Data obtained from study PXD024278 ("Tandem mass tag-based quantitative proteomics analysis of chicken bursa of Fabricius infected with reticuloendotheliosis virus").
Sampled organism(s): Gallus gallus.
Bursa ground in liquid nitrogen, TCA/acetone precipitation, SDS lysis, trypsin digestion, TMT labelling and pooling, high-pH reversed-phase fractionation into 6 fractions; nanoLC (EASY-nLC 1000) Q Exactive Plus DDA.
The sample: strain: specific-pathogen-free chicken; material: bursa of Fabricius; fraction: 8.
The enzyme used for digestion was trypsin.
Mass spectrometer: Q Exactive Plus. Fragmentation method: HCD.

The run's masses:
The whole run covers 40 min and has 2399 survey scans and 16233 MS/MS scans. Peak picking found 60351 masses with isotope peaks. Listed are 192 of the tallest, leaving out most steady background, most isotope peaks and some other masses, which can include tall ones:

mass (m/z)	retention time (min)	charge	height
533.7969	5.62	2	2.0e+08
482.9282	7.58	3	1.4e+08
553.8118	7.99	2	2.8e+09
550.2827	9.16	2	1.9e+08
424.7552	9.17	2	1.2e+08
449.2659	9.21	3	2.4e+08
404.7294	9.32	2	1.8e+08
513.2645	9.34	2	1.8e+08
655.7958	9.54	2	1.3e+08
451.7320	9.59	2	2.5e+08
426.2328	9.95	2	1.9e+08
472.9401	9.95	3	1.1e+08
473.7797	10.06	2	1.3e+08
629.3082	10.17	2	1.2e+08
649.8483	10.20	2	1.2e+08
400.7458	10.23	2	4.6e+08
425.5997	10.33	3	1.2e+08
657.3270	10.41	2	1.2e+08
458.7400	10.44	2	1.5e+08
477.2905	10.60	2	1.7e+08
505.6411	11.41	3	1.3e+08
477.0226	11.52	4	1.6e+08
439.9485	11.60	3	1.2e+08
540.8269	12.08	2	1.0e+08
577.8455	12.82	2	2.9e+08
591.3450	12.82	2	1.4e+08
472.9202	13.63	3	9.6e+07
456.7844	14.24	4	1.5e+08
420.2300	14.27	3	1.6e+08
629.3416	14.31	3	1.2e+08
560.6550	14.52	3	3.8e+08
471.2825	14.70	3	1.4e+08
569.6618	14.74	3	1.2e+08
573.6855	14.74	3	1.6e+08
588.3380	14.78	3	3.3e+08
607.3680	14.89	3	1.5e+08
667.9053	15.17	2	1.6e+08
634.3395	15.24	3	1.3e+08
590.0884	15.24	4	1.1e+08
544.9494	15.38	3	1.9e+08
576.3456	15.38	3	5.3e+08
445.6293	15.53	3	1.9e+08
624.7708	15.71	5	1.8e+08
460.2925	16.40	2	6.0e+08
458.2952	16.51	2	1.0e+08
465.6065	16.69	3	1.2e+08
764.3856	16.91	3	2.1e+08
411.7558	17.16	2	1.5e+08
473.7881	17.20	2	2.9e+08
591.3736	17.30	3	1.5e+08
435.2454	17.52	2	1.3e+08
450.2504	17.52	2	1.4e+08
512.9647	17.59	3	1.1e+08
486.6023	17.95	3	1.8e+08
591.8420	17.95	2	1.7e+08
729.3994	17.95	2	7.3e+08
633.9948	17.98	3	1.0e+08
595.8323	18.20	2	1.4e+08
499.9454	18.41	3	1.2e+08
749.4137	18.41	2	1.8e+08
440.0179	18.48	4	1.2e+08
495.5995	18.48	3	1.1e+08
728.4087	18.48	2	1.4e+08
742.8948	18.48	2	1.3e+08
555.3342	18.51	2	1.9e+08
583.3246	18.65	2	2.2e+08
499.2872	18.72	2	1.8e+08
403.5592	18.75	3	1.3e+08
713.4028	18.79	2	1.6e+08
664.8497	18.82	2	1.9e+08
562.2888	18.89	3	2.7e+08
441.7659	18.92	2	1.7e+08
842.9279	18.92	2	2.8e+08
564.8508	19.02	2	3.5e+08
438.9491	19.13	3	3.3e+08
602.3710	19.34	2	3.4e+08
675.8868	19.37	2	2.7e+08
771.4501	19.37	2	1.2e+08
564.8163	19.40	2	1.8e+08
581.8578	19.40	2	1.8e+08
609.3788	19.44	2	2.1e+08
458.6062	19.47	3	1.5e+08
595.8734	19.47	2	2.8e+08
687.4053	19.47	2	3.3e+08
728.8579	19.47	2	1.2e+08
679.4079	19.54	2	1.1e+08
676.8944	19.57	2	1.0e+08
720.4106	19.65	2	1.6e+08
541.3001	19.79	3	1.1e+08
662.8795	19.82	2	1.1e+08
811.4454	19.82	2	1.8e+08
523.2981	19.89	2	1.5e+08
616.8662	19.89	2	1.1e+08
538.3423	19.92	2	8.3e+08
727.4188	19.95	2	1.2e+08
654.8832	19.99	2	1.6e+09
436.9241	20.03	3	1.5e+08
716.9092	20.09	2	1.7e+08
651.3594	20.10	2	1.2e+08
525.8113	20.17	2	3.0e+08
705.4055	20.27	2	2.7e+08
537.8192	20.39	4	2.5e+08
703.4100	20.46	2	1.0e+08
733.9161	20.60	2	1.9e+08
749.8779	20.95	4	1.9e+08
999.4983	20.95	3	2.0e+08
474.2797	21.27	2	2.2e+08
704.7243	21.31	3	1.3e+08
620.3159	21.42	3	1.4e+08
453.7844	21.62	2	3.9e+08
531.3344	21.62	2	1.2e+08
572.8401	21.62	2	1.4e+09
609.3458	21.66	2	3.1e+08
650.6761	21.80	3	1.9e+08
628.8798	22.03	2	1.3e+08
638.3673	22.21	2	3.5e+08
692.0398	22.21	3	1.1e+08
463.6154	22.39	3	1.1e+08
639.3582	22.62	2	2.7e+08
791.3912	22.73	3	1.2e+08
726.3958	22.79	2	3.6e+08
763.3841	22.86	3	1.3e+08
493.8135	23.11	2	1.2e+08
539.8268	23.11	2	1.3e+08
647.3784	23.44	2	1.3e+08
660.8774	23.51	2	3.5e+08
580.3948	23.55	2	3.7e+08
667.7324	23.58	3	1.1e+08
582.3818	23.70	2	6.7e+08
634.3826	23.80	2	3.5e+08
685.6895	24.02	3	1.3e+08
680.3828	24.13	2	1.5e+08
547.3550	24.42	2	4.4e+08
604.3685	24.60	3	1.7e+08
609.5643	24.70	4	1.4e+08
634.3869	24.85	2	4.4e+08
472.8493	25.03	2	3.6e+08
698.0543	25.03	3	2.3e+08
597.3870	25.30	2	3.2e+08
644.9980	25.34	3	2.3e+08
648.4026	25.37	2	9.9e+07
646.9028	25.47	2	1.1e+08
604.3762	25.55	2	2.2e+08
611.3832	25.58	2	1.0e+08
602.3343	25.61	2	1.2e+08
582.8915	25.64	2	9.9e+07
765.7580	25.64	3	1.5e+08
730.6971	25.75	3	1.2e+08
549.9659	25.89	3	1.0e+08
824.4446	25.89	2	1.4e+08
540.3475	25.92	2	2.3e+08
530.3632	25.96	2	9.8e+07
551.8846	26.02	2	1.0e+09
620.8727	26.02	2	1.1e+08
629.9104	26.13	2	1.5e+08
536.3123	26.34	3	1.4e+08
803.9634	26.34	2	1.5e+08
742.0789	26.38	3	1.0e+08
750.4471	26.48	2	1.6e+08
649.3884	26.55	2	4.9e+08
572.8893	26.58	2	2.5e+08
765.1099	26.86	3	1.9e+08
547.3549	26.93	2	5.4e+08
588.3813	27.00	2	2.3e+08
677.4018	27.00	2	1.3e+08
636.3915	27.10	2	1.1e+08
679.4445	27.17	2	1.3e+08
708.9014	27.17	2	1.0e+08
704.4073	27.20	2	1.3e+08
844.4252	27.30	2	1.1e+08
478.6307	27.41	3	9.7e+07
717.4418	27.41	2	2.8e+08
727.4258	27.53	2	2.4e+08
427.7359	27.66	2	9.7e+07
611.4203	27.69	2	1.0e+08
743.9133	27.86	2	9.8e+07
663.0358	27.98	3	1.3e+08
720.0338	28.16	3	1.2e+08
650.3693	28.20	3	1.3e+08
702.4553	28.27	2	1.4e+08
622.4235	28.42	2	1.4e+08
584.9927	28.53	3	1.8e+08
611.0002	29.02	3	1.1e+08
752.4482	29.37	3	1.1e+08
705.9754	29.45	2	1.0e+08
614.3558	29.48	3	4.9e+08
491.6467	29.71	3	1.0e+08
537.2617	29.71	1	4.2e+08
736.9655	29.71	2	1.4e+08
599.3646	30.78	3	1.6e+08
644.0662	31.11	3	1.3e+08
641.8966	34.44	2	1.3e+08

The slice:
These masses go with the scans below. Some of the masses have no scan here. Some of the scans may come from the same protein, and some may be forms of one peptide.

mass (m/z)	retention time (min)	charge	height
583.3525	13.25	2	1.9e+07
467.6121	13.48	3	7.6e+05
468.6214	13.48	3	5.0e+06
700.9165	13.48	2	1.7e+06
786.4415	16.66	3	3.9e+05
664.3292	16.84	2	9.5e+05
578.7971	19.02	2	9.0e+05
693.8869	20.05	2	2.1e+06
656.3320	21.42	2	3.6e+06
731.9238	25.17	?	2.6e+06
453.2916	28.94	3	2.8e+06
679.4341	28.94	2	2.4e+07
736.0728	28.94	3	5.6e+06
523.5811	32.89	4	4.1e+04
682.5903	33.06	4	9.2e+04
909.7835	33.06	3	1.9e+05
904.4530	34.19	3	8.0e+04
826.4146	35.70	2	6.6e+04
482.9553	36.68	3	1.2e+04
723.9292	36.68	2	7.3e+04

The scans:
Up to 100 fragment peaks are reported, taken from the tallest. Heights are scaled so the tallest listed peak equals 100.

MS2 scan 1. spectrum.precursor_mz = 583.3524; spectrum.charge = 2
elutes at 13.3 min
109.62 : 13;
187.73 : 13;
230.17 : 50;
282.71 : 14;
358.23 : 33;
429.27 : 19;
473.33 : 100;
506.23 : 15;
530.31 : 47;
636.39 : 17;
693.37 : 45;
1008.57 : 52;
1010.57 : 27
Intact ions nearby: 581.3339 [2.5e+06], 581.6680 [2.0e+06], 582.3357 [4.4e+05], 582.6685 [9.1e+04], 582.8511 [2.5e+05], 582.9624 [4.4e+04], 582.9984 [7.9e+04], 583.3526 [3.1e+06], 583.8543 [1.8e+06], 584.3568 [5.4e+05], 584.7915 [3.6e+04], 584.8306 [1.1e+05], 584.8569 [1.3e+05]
What each peak is: 473.33 = y2, 636.39 = y3, 358.23 = b2, 429.27 = b3, 530.31 = b4, 693.37 = b5, 230.17 = whole tag
Proposed sequence: [TMT6plex]-GAATYPK[TMT6plex] 95%
Protein: Aldose 1-epimerase (GALM, A0A8V0YZL3)

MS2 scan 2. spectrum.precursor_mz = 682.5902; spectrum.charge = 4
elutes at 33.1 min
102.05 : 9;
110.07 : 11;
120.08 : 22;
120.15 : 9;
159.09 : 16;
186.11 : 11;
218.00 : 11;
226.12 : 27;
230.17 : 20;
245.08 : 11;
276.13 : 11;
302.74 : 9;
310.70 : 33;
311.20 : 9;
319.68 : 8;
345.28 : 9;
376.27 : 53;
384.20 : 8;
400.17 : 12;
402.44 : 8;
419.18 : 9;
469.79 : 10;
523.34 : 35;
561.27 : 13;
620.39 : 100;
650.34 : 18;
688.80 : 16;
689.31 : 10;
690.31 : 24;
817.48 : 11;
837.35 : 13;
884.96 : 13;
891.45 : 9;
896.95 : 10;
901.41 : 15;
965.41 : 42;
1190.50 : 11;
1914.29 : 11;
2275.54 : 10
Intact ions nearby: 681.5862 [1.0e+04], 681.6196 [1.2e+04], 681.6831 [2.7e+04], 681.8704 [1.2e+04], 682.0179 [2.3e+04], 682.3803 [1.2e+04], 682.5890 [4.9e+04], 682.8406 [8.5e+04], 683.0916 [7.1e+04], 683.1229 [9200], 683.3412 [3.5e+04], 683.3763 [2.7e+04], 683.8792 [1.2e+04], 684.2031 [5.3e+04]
What each peak is: 376.27 = y1, 523.34 = y2, 620.39 = y3, 310.70 = y3++, 561.27 = b3, 690.31 = b4, 837.35 = b5, 965.41 = b6, 1190.50 = b8, 901.41 = b6-CH4SO, 226.12 = QP internal, 245.08 = DE internal, 276.13 = FQ internal, 102.05 = E immonium, 120.08 = F immonium, 159.09 = W immonium, 230.17 = whole tag
Proposed sequence: [TMT6plex]-ESDEM[Oxidation]QPQWFQLDEVPFK[TMT6plex] 90%
Protein: Oxidized purine nucleoside triphosphate hydrolase (NUDT1, F7BGT1)

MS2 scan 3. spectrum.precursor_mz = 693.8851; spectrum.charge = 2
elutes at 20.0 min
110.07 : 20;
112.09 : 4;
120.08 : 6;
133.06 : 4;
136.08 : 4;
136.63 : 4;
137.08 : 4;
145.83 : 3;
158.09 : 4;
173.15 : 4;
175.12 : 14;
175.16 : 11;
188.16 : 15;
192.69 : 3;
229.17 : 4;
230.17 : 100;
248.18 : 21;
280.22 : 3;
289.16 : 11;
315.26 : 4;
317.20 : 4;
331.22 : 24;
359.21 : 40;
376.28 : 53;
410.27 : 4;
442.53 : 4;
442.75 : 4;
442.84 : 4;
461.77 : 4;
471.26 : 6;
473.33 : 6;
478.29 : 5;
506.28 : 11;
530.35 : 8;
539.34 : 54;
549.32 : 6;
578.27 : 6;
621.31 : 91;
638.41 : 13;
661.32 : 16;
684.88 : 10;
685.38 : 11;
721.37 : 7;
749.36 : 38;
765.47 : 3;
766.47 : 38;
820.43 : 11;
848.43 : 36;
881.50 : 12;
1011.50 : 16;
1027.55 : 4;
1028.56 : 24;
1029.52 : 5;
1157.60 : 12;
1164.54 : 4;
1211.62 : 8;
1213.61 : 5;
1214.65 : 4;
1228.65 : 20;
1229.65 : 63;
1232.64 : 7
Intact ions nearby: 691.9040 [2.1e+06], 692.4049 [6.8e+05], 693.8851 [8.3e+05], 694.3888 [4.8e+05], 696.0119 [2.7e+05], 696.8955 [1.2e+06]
What each peak is: 376.28 = y1, 539.34 = y2, 638.41 = y3, 766.47 = y4, 881.50 = y5, 1028.56 = y6, 359.21 = b1, 506.28 = b2, 621.31 = b3, 848.43 = b5, 1011.50 = b6, 331.22 = a1, 478.29 = a2, 684.88 = parent-H2O++, 685.38 = parent-NH3++, 120.08 = F immonium, 136.08 = Y immonium, 230.17 = whole tag
Proposed sequence: [TMT6plex]-EFDQVYK[TMT6plex] 99%
Protein: Fibronectin type-III domain-containing protein (LOC422151, A0A8V0Z3M5)

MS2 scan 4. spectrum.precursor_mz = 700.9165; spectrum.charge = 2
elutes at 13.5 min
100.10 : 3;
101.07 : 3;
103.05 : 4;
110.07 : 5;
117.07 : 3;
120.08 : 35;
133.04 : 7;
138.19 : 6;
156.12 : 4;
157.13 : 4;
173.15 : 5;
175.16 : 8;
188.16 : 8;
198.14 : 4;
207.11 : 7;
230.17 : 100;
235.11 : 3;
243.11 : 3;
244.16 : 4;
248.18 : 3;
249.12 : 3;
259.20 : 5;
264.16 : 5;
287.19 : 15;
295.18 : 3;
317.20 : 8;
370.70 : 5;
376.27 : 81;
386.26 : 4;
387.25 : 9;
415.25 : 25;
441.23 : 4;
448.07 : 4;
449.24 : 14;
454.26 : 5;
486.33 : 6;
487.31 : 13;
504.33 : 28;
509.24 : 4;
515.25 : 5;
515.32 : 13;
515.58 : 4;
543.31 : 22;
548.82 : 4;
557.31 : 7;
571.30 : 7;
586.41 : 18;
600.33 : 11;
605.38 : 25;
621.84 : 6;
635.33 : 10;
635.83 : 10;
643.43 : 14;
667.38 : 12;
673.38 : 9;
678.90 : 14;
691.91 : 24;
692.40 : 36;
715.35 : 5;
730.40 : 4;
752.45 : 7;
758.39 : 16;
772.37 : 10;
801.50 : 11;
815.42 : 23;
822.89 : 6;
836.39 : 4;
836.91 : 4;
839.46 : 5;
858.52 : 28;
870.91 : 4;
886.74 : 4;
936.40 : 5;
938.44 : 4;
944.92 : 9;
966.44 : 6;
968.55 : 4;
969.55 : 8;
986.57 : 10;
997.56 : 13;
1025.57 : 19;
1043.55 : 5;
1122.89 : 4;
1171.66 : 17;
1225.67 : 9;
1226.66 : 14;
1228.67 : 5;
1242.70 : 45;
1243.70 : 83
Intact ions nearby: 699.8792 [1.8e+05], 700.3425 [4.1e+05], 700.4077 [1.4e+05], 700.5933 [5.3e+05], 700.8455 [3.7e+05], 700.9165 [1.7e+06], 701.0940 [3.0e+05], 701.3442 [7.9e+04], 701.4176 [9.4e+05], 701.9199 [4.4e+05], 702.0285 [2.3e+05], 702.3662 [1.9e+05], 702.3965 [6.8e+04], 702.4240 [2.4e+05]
What each peak is: 376.27 = y1, 586.41 = y3, 643.43 = y4, 801.50 = y6, 858.52 = y7, 986.57 = y8, 287.19 = b1, 415.25 = b2, 543.31 = b3, 600.33 = b4, 815.42 = b7, 969.55 = y8-NH3, 548.82 = y9-H2O++, 259.20 = a1, 387.25 = a2, 515.32 = a3, 691.91 = parent-H2O++, 692.40 = parent-NH3++, 101.07 = Q immonium, 230.17 = whole tag
Proposed sequence: [TMT6plex]-GQQGTGGPLK[TMT6plex] 99%
Protein: Fibronectin type-III domain-containing protein (LOC422151, A0A8V0Z3M5)

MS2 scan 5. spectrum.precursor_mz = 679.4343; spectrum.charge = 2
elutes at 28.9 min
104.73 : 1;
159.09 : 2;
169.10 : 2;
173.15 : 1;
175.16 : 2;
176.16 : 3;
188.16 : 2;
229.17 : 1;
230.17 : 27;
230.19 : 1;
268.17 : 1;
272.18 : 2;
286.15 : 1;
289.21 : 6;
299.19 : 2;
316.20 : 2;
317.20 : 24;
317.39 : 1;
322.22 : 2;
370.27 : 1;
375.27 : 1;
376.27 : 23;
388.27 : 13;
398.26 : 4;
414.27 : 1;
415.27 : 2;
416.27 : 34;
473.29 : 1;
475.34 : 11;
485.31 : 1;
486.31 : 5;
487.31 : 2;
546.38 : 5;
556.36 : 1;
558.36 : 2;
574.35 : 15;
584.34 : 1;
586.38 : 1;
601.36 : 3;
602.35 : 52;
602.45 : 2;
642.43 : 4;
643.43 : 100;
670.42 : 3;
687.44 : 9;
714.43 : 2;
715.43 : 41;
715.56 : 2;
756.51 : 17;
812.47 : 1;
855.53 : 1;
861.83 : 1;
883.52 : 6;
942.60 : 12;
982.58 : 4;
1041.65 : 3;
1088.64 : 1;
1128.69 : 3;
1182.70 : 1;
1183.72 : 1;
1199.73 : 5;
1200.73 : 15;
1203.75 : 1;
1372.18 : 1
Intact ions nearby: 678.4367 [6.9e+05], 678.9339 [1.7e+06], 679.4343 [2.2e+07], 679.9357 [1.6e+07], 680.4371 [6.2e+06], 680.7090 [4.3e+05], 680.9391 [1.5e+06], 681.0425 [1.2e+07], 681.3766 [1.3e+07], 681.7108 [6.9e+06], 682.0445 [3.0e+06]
What each peak is: 376.27 = y1, 475.34 = y2, 546.38 = y3, 643.43 = y4, 322.22 = y4++, 756.51 = y5, 942.60 = y6, 1041.65 = y7, 317.20 = b1, 416.27 = b2, 602.35 = b3, 715.43 = b4, 883.52 = b6, 982.58 = b7, 398.26 = b2-H2O, 584.34 = b3-H2O, 289.21 = a1, 388.27 = a2, 574.35 = a3, 687.44 = a4, 855.53 = a6, 670.42 = parent-H2O++, 169.10 = PA internal, 268.17 = PAV internal, 286.15 = VW internal, 159.09 = W immonium, 230.17 = whole tag
Proposed sequence: [TMT6plex]-SVWLPAVK[TMT6plex] 99%
Protein: AP complex subunit beta (AP2B1, A0A8V1ALB1)

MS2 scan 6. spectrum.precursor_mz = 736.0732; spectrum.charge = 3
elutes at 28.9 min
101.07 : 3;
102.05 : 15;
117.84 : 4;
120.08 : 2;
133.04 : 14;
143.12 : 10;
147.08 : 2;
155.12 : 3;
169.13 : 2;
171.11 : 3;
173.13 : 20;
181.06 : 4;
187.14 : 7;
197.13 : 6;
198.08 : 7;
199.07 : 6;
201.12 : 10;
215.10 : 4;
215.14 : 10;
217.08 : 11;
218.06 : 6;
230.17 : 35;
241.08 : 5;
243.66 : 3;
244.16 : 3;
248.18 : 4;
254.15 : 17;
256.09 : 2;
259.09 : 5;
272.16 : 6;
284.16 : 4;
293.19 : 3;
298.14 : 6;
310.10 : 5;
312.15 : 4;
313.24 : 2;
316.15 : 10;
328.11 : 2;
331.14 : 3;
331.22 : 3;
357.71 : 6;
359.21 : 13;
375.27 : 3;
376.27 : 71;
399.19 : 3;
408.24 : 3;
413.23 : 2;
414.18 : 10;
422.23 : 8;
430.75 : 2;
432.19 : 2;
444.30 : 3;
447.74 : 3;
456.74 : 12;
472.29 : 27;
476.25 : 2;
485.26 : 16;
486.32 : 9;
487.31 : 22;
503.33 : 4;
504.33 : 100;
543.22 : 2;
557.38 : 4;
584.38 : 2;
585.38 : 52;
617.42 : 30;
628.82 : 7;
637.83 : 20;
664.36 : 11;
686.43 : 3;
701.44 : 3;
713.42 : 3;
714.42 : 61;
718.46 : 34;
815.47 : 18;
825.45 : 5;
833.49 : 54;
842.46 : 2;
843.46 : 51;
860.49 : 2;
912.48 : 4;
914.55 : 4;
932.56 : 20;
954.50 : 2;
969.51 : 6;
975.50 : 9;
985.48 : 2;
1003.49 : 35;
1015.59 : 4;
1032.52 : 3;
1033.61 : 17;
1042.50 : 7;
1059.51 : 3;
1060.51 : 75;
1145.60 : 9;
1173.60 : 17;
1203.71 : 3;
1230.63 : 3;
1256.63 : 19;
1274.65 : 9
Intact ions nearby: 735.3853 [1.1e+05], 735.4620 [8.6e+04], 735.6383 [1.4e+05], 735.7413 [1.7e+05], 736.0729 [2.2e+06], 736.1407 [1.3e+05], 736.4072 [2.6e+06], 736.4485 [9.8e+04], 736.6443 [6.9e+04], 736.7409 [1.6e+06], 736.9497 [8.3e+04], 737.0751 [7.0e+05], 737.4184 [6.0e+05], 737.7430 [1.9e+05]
What each peak is: 376.27 = y1, 504.33 = y2, 617.42 = y3, 718.46 = y4, 833.49 = y5, 932.56 = y6, 1033.61 = y7, 1203.71 = y9, 359.21 = b1, 472.29 = b2, 585.38 = b3, 714.42 = b4, 843.46 = b5, 1003.49 = b6, 1060.51 = b7, 1173.60 = b8, 1274.65 = b9, 486.32 = y2-H2O, 487.31 = y2-NH3, 244.16 = y2-NH3++, 701.44 = y4-NH3, 815.47 = y5-H2O, 408.24 = y5-H2O++, 914.55 = y6-H2O, 1015.59 = y7-H2O, 825.45 = b5-H2O, 985.48 = b6-H2O, 1042.50 = b7-H2O, 1256.63 = b9-H2O, 331.22 = a1, 444.30 = a2, 557.38 = a3, 686.43 = a4, 975.50 = a6, 1032.52 = a7, 1145.60 = a8, 143.12 = GL-CO internal, 171.11 = GL internal, 173.13 = TV-CO internal, 187.14 = LT-CO internal, 197.13 = LT-H2O internal, 199.07 = DT-H2O internal, 201.12 = TV internal, 215.10 = VD internal, 215.14 = LT internal, 217.08 = DT internal, 218.06 = C[Carbamidomethyl]G internal, 241.08 = EE-H2O internal, 254.15 = GLT-H2O internal, 259.09 = EE internal, 272.16 = GLT internal, 298.14 = TVD-H2O internal, 316.15 = TVD internal, 331.14 = C[Carbamidomethyl]GL internal, 432.19 = C[Carbamidomethyl]GLT internal, 485.26 = LLEE internal, 101.07 = Q immonium, 102.05 = E immonium, 133.04 = C(cam) immonium, 230.17 = whole tag
Proposed sequence: [TMT6plex]-ELLEEC[Carbamidomethyl]GLTVDTLQK[TMT6plex] 99%
Protein: Oxidized purine nucleoside triphosphate hydrolase (NUDT1, F7BGT1)

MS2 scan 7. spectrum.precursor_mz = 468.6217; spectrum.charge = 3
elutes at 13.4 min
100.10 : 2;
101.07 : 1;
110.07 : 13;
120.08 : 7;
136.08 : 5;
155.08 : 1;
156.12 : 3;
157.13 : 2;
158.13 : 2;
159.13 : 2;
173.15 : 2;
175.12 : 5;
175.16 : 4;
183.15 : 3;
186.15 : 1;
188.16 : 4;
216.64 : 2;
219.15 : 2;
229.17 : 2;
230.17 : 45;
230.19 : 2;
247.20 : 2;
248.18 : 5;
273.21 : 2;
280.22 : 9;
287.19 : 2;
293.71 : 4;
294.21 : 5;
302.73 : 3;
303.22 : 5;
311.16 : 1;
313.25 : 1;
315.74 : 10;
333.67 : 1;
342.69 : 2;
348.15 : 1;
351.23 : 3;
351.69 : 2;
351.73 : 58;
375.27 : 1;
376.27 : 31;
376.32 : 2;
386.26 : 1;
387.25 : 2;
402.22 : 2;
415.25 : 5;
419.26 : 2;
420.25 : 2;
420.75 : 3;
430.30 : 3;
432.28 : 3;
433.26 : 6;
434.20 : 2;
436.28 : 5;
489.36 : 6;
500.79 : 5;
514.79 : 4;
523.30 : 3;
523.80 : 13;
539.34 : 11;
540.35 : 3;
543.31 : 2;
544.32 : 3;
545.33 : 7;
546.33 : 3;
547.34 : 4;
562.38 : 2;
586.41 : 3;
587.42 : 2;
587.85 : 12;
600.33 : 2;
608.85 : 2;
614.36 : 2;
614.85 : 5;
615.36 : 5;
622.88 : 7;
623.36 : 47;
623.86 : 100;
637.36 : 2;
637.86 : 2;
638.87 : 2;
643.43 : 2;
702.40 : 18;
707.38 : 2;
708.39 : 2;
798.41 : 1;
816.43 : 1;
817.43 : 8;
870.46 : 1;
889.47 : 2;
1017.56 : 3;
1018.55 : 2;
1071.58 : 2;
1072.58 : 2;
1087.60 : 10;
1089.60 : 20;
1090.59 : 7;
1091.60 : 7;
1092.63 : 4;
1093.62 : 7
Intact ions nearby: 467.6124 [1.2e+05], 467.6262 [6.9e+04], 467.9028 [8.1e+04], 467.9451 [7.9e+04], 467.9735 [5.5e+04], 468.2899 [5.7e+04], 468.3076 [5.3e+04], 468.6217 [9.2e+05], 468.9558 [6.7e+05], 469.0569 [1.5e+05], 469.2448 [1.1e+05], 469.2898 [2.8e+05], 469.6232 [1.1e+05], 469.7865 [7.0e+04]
What each peak is: 376.27 = y1, 489.36 = y2, 586.41 = y3, 293.71 = y3++, 643.43 = y4, 287.19 = b1, 415.25 = b2, 543.31 = b3, 600.33 = b4, 798.41 = b7-NH3, 387.25 = a2, 101.07 = Q immonium, 230.17 = whole tag, 294.21 = y3++ iso1
Proposed sequence: [TMT6plex]-GQQGTGGPLK[TMT6plex] via the M+3 peak 75%
Protein: Fibronectin type-III domain-containing protein (LOC422151, A0A8V0Z3M5), if the peptide is right

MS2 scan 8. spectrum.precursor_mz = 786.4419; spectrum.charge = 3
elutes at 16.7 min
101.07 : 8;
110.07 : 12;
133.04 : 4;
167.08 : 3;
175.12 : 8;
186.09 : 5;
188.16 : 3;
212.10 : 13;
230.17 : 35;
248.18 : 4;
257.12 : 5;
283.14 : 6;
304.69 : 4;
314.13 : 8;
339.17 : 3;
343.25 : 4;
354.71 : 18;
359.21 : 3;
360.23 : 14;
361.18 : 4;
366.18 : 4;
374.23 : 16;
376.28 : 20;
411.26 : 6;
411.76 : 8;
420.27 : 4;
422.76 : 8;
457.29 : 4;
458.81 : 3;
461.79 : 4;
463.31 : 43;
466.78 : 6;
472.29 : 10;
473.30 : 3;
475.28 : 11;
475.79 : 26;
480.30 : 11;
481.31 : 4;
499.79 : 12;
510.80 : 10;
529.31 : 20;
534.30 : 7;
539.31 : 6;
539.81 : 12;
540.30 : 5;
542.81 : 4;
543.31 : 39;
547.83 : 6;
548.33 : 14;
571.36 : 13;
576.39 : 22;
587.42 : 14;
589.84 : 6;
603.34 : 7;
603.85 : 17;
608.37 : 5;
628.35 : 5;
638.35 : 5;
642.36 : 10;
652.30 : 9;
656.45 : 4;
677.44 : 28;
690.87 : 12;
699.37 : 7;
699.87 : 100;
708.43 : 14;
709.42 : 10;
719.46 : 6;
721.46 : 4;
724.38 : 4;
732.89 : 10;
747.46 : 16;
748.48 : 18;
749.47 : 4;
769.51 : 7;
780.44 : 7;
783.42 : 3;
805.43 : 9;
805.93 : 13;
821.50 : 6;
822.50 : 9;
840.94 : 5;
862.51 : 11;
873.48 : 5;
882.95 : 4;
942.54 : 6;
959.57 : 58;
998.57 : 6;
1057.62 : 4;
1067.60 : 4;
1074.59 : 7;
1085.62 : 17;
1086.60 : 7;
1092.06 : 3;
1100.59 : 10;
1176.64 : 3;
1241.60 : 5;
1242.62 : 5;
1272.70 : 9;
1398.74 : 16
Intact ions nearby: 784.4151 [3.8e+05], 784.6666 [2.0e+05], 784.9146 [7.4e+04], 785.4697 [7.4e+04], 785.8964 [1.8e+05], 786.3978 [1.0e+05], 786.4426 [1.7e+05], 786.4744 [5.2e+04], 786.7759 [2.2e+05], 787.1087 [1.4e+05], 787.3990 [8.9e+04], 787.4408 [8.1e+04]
What each peak is: 376.28 = y1, 463.31 = y2, 576.39 = y3, 677.44 = y4, 748.48 = y5, 862.51 = y6, 959.57 = y7, 480.30 = y7++, 1074.59 = y8, 1272.70 = y10, 805.93 = y14++, 587.42 = b1, 747.46 = b2, 374.23 = b2++, 422.76 = b3++, 998.57 = b5, 499.79 = b5++, 1085.62 = b6, 543.31 = b6++, 642.36 = b8++, 1398.74 = b9, 699.87 = b9++, 805.43 = b11++, 840.94 = b12++, 942.54 = y7-NH3, 1067.60 = b6-H2O, 534.30 = b6-H2O++, 690.87 = b9-H2O++, 882.95 = b13-NH3++, 719.46 = a2, 1057.62 = a6, 780.44 = parent-H2O+++, 186.09 = NA internal, 212.10 = PN internal, 283.14 = PNA internal, 314.13 = PTD internal, 339.17 = PPGS internal, 133.04 = C(cam) immonium, 230.17 = whole tag
Proposed sequence: [TMT6plex]-K[TMT6plex]C[Carbamidomethyl]PPGSPTDPNATLSK[TMT6plex] 99%
Protein: Forkhead box J3 (FOXJ3, A0A3Q3AWD2)

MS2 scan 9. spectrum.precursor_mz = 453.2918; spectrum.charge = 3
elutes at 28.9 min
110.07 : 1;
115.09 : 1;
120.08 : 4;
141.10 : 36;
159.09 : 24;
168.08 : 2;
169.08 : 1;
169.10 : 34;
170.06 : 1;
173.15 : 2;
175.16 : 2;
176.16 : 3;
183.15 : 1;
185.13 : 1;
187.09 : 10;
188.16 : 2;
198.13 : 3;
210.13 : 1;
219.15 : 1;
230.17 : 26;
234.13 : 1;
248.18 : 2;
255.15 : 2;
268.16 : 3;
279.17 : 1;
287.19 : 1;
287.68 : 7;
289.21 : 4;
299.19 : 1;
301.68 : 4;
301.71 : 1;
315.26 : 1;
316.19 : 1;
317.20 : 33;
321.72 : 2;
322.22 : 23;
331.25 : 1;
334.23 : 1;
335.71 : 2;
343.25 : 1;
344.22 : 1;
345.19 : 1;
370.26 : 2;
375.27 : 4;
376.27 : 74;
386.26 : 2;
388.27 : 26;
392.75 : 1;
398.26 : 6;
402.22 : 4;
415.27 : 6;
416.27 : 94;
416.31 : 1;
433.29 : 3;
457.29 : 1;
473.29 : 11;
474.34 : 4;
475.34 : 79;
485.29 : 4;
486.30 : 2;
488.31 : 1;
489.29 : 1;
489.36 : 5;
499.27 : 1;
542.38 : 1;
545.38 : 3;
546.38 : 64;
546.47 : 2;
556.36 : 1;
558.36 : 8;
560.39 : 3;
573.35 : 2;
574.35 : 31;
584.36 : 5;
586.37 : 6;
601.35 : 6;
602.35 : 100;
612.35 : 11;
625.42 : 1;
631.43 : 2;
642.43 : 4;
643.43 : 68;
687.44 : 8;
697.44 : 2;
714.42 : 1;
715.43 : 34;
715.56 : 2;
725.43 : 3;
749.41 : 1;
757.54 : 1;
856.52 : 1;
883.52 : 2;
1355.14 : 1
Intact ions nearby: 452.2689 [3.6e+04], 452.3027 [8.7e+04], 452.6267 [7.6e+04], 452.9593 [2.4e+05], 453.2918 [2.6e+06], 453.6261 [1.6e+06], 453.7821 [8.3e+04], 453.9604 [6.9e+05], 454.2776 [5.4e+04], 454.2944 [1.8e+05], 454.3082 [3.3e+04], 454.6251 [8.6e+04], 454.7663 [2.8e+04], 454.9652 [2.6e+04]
Same neutral mass as scan 5, in a different charge state and at about the same time. The peaks in common include that scan's b3, b4, b6, y1, y2, y3, y4 and y4++.
What each peak is: 376.27 = y1, 475.34 = y2, 546.38 = y3, 643.43 = y4, 322.22 = y4++, 317.20 = b1, 416.27 = b2, 602.35 = b3, 715.43 = b4, 883.52 = b6, 625.42 = y4-H2O, 398.26 = b2-H2O, 289.21 = a1, 388.27 = a2, 574.35 = a3, 687.44 = a4, 141.10 = PA-CO internal, 169.10 = PA internal, 268.16 = PAV internal, 159.09 = W immonium, 230.17 = whole tag
Proposed sequence: [TMT6plex]-SVWLPAVK[TMT6plex] 99%
Protein: AP complex subunit beta (AP2B1, A0A8V1ALB1)

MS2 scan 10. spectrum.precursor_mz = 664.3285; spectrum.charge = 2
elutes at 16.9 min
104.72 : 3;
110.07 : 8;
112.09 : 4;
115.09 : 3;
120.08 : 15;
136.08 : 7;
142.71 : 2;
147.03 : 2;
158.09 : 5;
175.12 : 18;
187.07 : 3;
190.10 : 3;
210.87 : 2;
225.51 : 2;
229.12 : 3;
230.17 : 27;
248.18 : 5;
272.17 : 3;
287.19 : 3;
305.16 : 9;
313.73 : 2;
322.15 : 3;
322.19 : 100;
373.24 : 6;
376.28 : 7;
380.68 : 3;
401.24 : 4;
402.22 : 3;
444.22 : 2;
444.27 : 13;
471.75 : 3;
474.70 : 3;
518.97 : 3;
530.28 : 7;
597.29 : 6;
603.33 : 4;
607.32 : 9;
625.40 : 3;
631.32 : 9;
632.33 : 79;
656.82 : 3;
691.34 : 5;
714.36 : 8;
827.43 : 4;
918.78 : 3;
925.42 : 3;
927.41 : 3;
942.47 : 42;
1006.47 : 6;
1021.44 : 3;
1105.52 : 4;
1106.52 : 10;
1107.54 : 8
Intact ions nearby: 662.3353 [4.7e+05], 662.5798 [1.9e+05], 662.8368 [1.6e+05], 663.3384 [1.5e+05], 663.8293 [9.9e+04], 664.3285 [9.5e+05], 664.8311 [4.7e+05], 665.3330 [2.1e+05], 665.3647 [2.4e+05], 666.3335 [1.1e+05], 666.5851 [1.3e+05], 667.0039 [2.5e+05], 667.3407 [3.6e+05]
What each peak is: 175.12 = y1, 322.19 = y2, 927.41 = y7, 287.19 = b1, 401.24 = b2, 530.28 = b3, 631.32 = b4, 1006.47 = b7, 158.09 = y1-NH3, 305.16 = y2-NH3, 714.36 = b5-CH4SO, 942.47 = b7-CH4SO, 373.24 = a2, 632.33 = parent-CH4SO++, 112.09 = R-NH3 immonium, 120.08 = F immonium, 230.17 = whole tag
Proposed sequence: [TMT6plex]-GNETM[Oxidation]LDFR 99%
Protein: Transcription initiation factor TFIID subunit 5 (TAF5, Q5F3I7)

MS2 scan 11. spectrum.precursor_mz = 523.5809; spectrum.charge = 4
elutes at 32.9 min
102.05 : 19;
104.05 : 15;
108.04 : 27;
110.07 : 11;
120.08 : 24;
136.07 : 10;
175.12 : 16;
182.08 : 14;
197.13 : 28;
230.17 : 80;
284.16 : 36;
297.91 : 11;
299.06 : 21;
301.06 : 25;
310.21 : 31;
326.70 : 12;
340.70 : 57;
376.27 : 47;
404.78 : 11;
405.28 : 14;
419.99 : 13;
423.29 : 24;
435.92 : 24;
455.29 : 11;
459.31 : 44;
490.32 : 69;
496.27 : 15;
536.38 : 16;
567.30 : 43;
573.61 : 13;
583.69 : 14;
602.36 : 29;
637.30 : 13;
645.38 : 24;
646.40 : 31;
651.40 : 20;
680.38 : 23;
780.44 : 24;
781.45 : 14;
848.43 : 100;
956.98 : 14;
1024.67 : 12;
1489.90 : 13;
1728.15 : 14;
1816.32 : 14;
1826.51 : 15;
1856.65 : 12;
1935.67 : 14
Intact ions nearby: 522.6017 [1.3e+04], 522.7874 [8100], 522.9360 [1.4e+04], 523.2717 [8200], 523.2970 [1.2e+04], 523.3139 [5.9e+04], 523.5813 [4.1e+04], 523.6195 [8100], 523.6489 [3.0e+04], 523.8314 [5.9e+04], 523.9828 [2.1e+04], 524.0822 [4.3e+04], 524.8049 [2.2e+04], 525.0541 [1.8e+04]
What each peak is: no ion series assigned
Proposed sequence: not identified

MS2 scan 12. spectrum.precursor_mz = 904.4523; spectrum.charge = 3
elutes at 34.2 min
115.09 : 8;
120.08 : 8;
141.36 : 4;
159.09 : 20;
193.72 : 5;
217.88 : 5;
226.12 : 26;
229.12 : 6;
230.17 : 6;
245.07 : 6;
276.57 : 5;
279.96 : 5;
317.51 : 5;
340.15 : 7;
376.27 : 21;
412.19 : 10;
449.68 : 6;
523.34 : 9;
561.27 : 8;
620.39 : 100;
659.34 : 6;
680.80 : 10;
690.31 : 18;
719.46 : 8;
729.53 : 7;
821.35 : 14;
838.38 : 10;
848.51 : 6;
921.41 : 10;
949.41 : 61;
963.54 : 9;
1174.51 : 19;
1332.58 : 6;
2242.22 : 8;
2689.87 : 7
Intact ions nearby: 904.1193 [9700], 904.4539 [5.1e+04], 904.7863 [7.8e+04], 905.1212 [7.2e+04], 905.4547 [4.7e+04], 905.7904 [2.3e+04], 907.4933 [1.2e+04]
Compared with scan 2, this peptide measures about 16.00 Da lighter. Shared peaks include scan 2's b3, b4, y1, y2 and y3. Shifted by that mass: that scan's b5 to 821.35, b6 to 949.41, b8 to 1174.51.
What each peak is: 376.27 = y1, 523.34 = y2, 620.39 = y3, 719.46 = y4, 848.51 = y5, 963.54 = y6, 561.27 = b3, 690.31 = b4, 821.35 = b5, 949.41 = b6, 1174.51 = b8, 921.41 = a6, 226.12 = QP internal, 229.12 = LD internal, 245.07 = DE internal, 412.19 = PQW internal, 120.08 = F immonium, 159.09 = W immonium, 230.17 = whole tag
Proposed sequence: [TMT6plex]-ESDEMQPQWFQLDEVPFK[TMT6plex] 99%
Protein: Oxidized purine nucleoside triphosphate hydrolase (NUDT1, F7BGT1)

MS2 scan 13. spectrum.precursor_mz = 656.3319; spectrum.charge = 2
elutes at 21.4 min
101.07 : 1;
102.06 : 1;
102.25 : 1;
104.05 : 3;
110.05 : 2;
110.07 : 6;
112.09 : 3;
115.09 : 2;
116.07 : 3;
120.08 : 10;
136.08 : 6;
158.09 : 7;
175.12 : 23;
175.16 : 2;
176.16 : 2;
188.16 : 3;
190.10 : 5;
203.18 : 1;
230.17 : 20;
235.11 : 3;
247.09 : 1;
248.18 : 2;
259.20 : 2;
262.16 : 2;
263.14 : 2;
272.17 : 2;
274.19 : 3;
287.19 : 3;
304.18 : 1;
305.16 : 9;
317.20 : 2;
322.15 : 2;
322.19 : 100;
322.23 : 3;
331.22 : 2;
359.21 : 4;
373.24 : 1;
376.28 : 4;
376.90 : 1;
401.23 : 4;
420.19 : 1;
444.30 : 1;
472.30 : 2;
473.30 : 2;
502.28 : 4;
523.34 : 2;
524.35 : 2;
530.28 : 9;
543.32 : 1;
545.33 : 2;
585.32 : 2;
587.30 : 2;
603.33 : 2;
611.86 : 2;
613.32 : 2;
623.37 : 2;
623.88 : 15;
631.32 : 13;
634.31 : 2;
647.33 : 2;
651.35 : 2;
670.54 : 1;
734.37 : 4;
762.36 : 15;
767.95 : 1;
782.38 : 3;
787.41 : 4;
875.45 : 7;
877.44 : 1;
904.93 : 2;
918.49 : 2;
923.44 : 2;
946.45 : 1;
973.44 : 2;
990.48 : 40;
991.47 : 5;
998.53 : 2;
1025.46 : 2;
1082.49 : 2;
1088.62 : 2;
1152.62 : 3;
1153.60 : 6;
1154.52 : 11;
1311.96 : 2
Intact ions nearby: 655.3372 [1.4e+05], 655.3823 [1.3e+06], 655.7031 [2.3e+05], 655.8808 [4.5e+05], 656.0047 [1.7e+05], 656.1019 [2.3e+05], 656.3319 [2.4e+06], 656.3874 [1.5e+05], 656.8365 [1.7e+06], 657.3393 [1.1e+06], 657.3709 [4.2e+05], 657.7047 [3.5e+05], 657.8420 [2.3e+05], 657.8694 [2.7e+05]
Against scan 10, the neutral mass is about 15.99 Da lighter. Recurring here: scan 10's b1, b2, b3, b4, y1 and y2. Moved by the same mass: scan 10's b7 to 990.48.
What each peak is: 175.12 = y1, 322.19 = y2, 782.38 = y6, 1025.46 = y8, 287.19 = b1, 401.23 = b2, 530.28 = b3, 631.32 = b4, 762.36 = b5, 875.45 = b6, 990.48 = b7, 158.09 = y1-NH3, 304.18 = y2-H2O, 305.16 = y2-NH3, 420.19 = y3-NH3, 613.32 = b4-H2O, 973.44 = b7-NH3, 259.20 = a1, 373.24 = a2, 502.28 = a3, 603.33 = a4, 734.37 = a5, 647.33 = parent-H2O++, 102.06 = E immonium, 104.05 = M immonium, 112.09 = R-NH3 immonium, 120.08 = F immonium, 230.17 = whole tag
Proposed sequence: [TMT6plex]-GNETMLDFR 99%
Protein: Transcription initiation factor TFIID subunit 5 (TAF5, Q5F3I7)

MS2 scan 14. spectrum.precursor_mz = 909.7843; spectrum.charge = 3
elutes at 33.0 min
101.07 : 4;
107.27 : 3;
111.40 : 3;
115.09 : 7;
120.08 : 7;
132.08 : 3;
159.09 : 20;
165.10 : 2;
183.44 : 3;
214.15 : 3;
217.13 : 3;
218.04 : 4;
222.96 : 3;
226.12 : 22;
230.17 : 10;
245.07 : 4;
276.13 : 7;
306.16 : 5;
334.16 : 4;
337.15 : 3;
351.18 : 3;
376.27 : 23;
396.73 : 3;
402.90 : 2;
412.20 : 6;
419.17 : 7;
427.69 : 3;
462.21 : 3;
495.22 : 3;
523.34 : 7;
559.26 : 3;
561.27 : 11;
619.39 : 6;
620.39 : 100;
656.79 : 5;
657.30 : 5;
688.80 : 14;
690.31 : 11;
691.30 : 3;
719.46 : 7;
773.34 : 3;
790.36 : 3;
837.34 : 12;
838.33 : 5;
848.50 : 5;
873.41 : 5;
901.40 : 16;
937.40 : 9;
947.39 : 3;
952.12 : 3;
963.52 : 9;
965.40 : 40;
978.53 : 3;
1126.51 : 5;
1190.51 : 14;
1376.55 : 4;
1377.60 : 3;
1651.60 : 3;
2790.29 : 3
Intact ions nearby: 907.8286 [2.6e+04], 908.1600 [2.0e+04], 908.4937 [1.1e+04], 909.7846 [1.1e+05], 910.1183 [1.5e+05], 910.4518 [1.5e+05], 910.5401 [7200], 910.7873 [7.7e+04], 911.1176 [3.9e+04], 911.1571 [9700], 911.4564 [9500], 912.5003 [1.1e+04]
The same neutral mass as scan 2, in a different charge state and at about the same time. Recurring here: that scan's b3, b4, b5, b6, b8, y1, y2 and y3.
What each peak is: 376.27 = y1, 523.34 = y2, 620.39 = y3, 719.46 = y4, 848.50 = y5, 963.52 = y6, 561.27 = b3, 690.31 = b4, 837.34 = b5, 965.40 = b6, 1190.51 = b8, 773.34 = b5-CH4SO, 901.40 = b6-CH4SO, 947.39 = b6-H2O, 1126.51 = b8-CH4SO, 937.40 = a6, 226.12 = QP internal, 245.07 = DE internal, 276.13 = FQ internal, 412.20 = PQW internal, 462.21 = QWF internal, 559.26 = PQWF internal, 101.07 = Q immonium, 120.08 = F immonium, 159.09 = W immonium, 230.17 = whole tag
Proposed sequence: [TMT6plex]-ESDEM[Oxidation]QPQWFQLDEVPFK[TMT6plex] 99%
Protein: Oxidized purine nucleoside triphosphate hydrolase (NUDT1, F7BGT1)

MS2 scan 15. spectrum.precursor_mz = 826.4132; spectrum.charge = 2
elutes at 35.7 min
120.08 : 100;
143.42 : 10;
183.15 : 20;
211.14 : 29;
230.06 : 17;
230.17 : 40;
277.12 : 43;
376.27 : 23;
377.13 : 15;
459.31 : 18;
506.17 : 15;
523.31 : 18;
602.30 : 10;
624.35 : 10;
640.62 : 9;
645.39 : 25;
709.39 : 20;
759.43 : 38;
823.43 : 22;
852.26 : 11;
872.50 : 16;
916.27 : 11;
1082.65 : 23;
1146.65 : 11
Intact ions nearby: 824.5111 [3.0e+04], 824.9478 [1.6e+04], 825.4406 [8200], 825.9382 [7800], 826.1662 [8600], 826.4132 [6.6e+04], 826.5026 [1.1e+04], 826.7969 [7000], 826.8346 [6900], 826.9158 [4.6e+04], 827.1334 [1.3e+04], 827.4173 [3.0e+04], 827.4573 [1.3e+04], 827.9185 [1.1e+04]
What each peak is: no ion series assigned
Proposed sequence: no peptide assigned

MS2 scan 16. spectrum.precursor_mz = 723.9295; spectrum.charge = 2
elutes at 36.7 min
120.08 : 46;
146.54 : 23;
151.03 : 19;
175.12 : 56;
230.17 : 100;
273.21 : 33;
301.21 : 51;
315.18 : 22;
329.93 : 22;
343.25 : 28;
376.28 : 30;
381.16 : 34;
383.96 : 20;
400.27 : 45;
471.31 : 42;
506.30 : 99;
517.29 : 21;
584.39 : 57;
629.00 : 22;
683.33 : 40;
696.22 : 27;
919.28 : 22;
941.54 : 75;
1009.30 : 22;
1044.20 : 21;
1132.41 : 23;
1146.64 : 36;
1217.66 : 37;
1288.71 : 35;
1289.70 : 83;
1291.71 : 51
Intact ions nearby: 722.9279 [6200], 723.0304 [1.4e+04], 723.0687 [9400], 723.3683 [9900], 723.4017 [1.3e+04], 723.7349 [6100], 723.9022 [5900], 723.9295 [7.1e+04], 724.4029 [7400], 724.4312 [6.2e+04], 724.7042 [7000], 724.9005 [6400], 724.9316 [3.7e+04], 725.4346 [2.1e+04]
What each peak is: 175.12 = y1, 506.30 = y4, 1146.64 = y10, 301.21 = b1, 400.27 = b2, 471.31 = b3, 584.39 = b4, 941.54 = b7, 273.21 = a1, 120.08 = F immonium, 230.17 = whole tag
Proposed sequence: [TMT6plex]-AVALIEDIFAR 90%
Protein: tRNA dimethylallyltransferase (TRIT1, A0A8V0YPV0)

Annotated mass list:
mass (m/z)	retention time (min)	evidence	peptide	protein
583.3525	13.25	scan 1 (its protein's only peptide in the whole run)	[TMT6plex]-GAATYPK[TMT6plex]	GALM (rests on one peptide)
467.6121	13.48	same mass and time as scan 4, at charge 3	[TMT6plex]-GQQGTGGPLK[TMT6plex]	Fibronectin type-III domain-containing protein (A0A8V0Z3M5)
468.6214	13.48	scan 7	[TMT6plex]-GQQGTGGPLK[TMT6plex] via the M+3 peak (uncertain)	Fibronectin type-III domain-containing protein (A0A8V0Z3M5), if the peptide is right
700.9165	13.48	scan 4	[TMT6plex]-GQQGTGGPLK[TMT6plex]	Fibronectin type-III domain-containing protein (A0A8V0Z3M5)
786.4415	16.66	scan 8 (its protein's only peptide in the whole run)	[TMT6plex]-K[TMT6plex]C[Carbamidomethyl]PPGSPTDPNATLSK[TMT6plex]	FOXJ3 (rests on one peptide)
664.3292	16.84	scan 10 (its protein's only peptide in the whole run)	[TMT6plex]-GNETM[Oxidation]LDFR	TAF5 (rests on one peptide)
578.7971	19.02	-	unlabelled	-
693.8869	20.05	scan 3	[TMT6plex]-EFDQVYK[TMT6plex]	Fibronectin type-III domain-containing protein (A0A8V0Z3M5)
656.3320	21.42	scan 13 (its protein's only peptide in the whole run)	[TMT6plex]-GNETMLDFR	TAF5 (rests on one peptide)
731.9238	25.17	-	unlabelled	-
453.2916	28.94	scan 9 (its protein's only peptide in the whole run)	[TMT6plex]-SVWLPAVK[TMT6plex]	AP2B1 (rests on one peptide)
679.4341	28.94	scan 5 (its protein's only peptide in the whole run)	[TMT6plex]-SVWLPAVK[TMT6plex]	AP2B1 (rests on one peptide)
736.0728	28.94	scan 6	[TMT6plex]-ELLEEC[Carbamidomethyl]GLTVDTLQK[TMT6plex]	NUDT1
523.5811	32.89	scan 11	unlabelled	-
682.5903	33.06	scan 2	[TMT6plex]-ESDEM[Oxidation]QPQWFQLDEVPFK[TMT6plex]	NUDT1
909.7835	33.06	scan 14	[TMT6plex]-ESDEM[Oxidation]QPQWFQLDEVPFK[TMT6plex]	NUDT1
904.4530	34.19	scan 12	[TMT6plex]-ESDEMQPQWFQLDEVPFK[TMT6plex]	NUDT1
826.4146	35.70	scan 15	unlabelled	-
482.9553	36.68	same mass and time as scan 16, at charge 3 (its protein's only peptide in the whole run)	[TMT6plex]-AVALIEDIFAR	TRIT1 (rests on one peptide)
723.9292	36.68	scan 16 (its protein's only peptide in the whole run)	[TMT6plex]-AVALIEDIFAR	TRIT1 (rests on one peptide)

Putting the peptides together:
- Scans 2, 6, 12 and 14: 2 peptides of Oxidized purine nucleoside triphosphate hydrolase (NUDT1, F7BGT1). These scans cover residues 52-66 and 97-114 of its 156 residues.
- Scans 3 and 4: 2 peptides of Fibronectin type-III domain-containing protein (LOC422151, A0A8V0Z3M5). These scans cover residues 227-236 and 1084-1090 of its 1192 residues. Scan 7 may belong here too.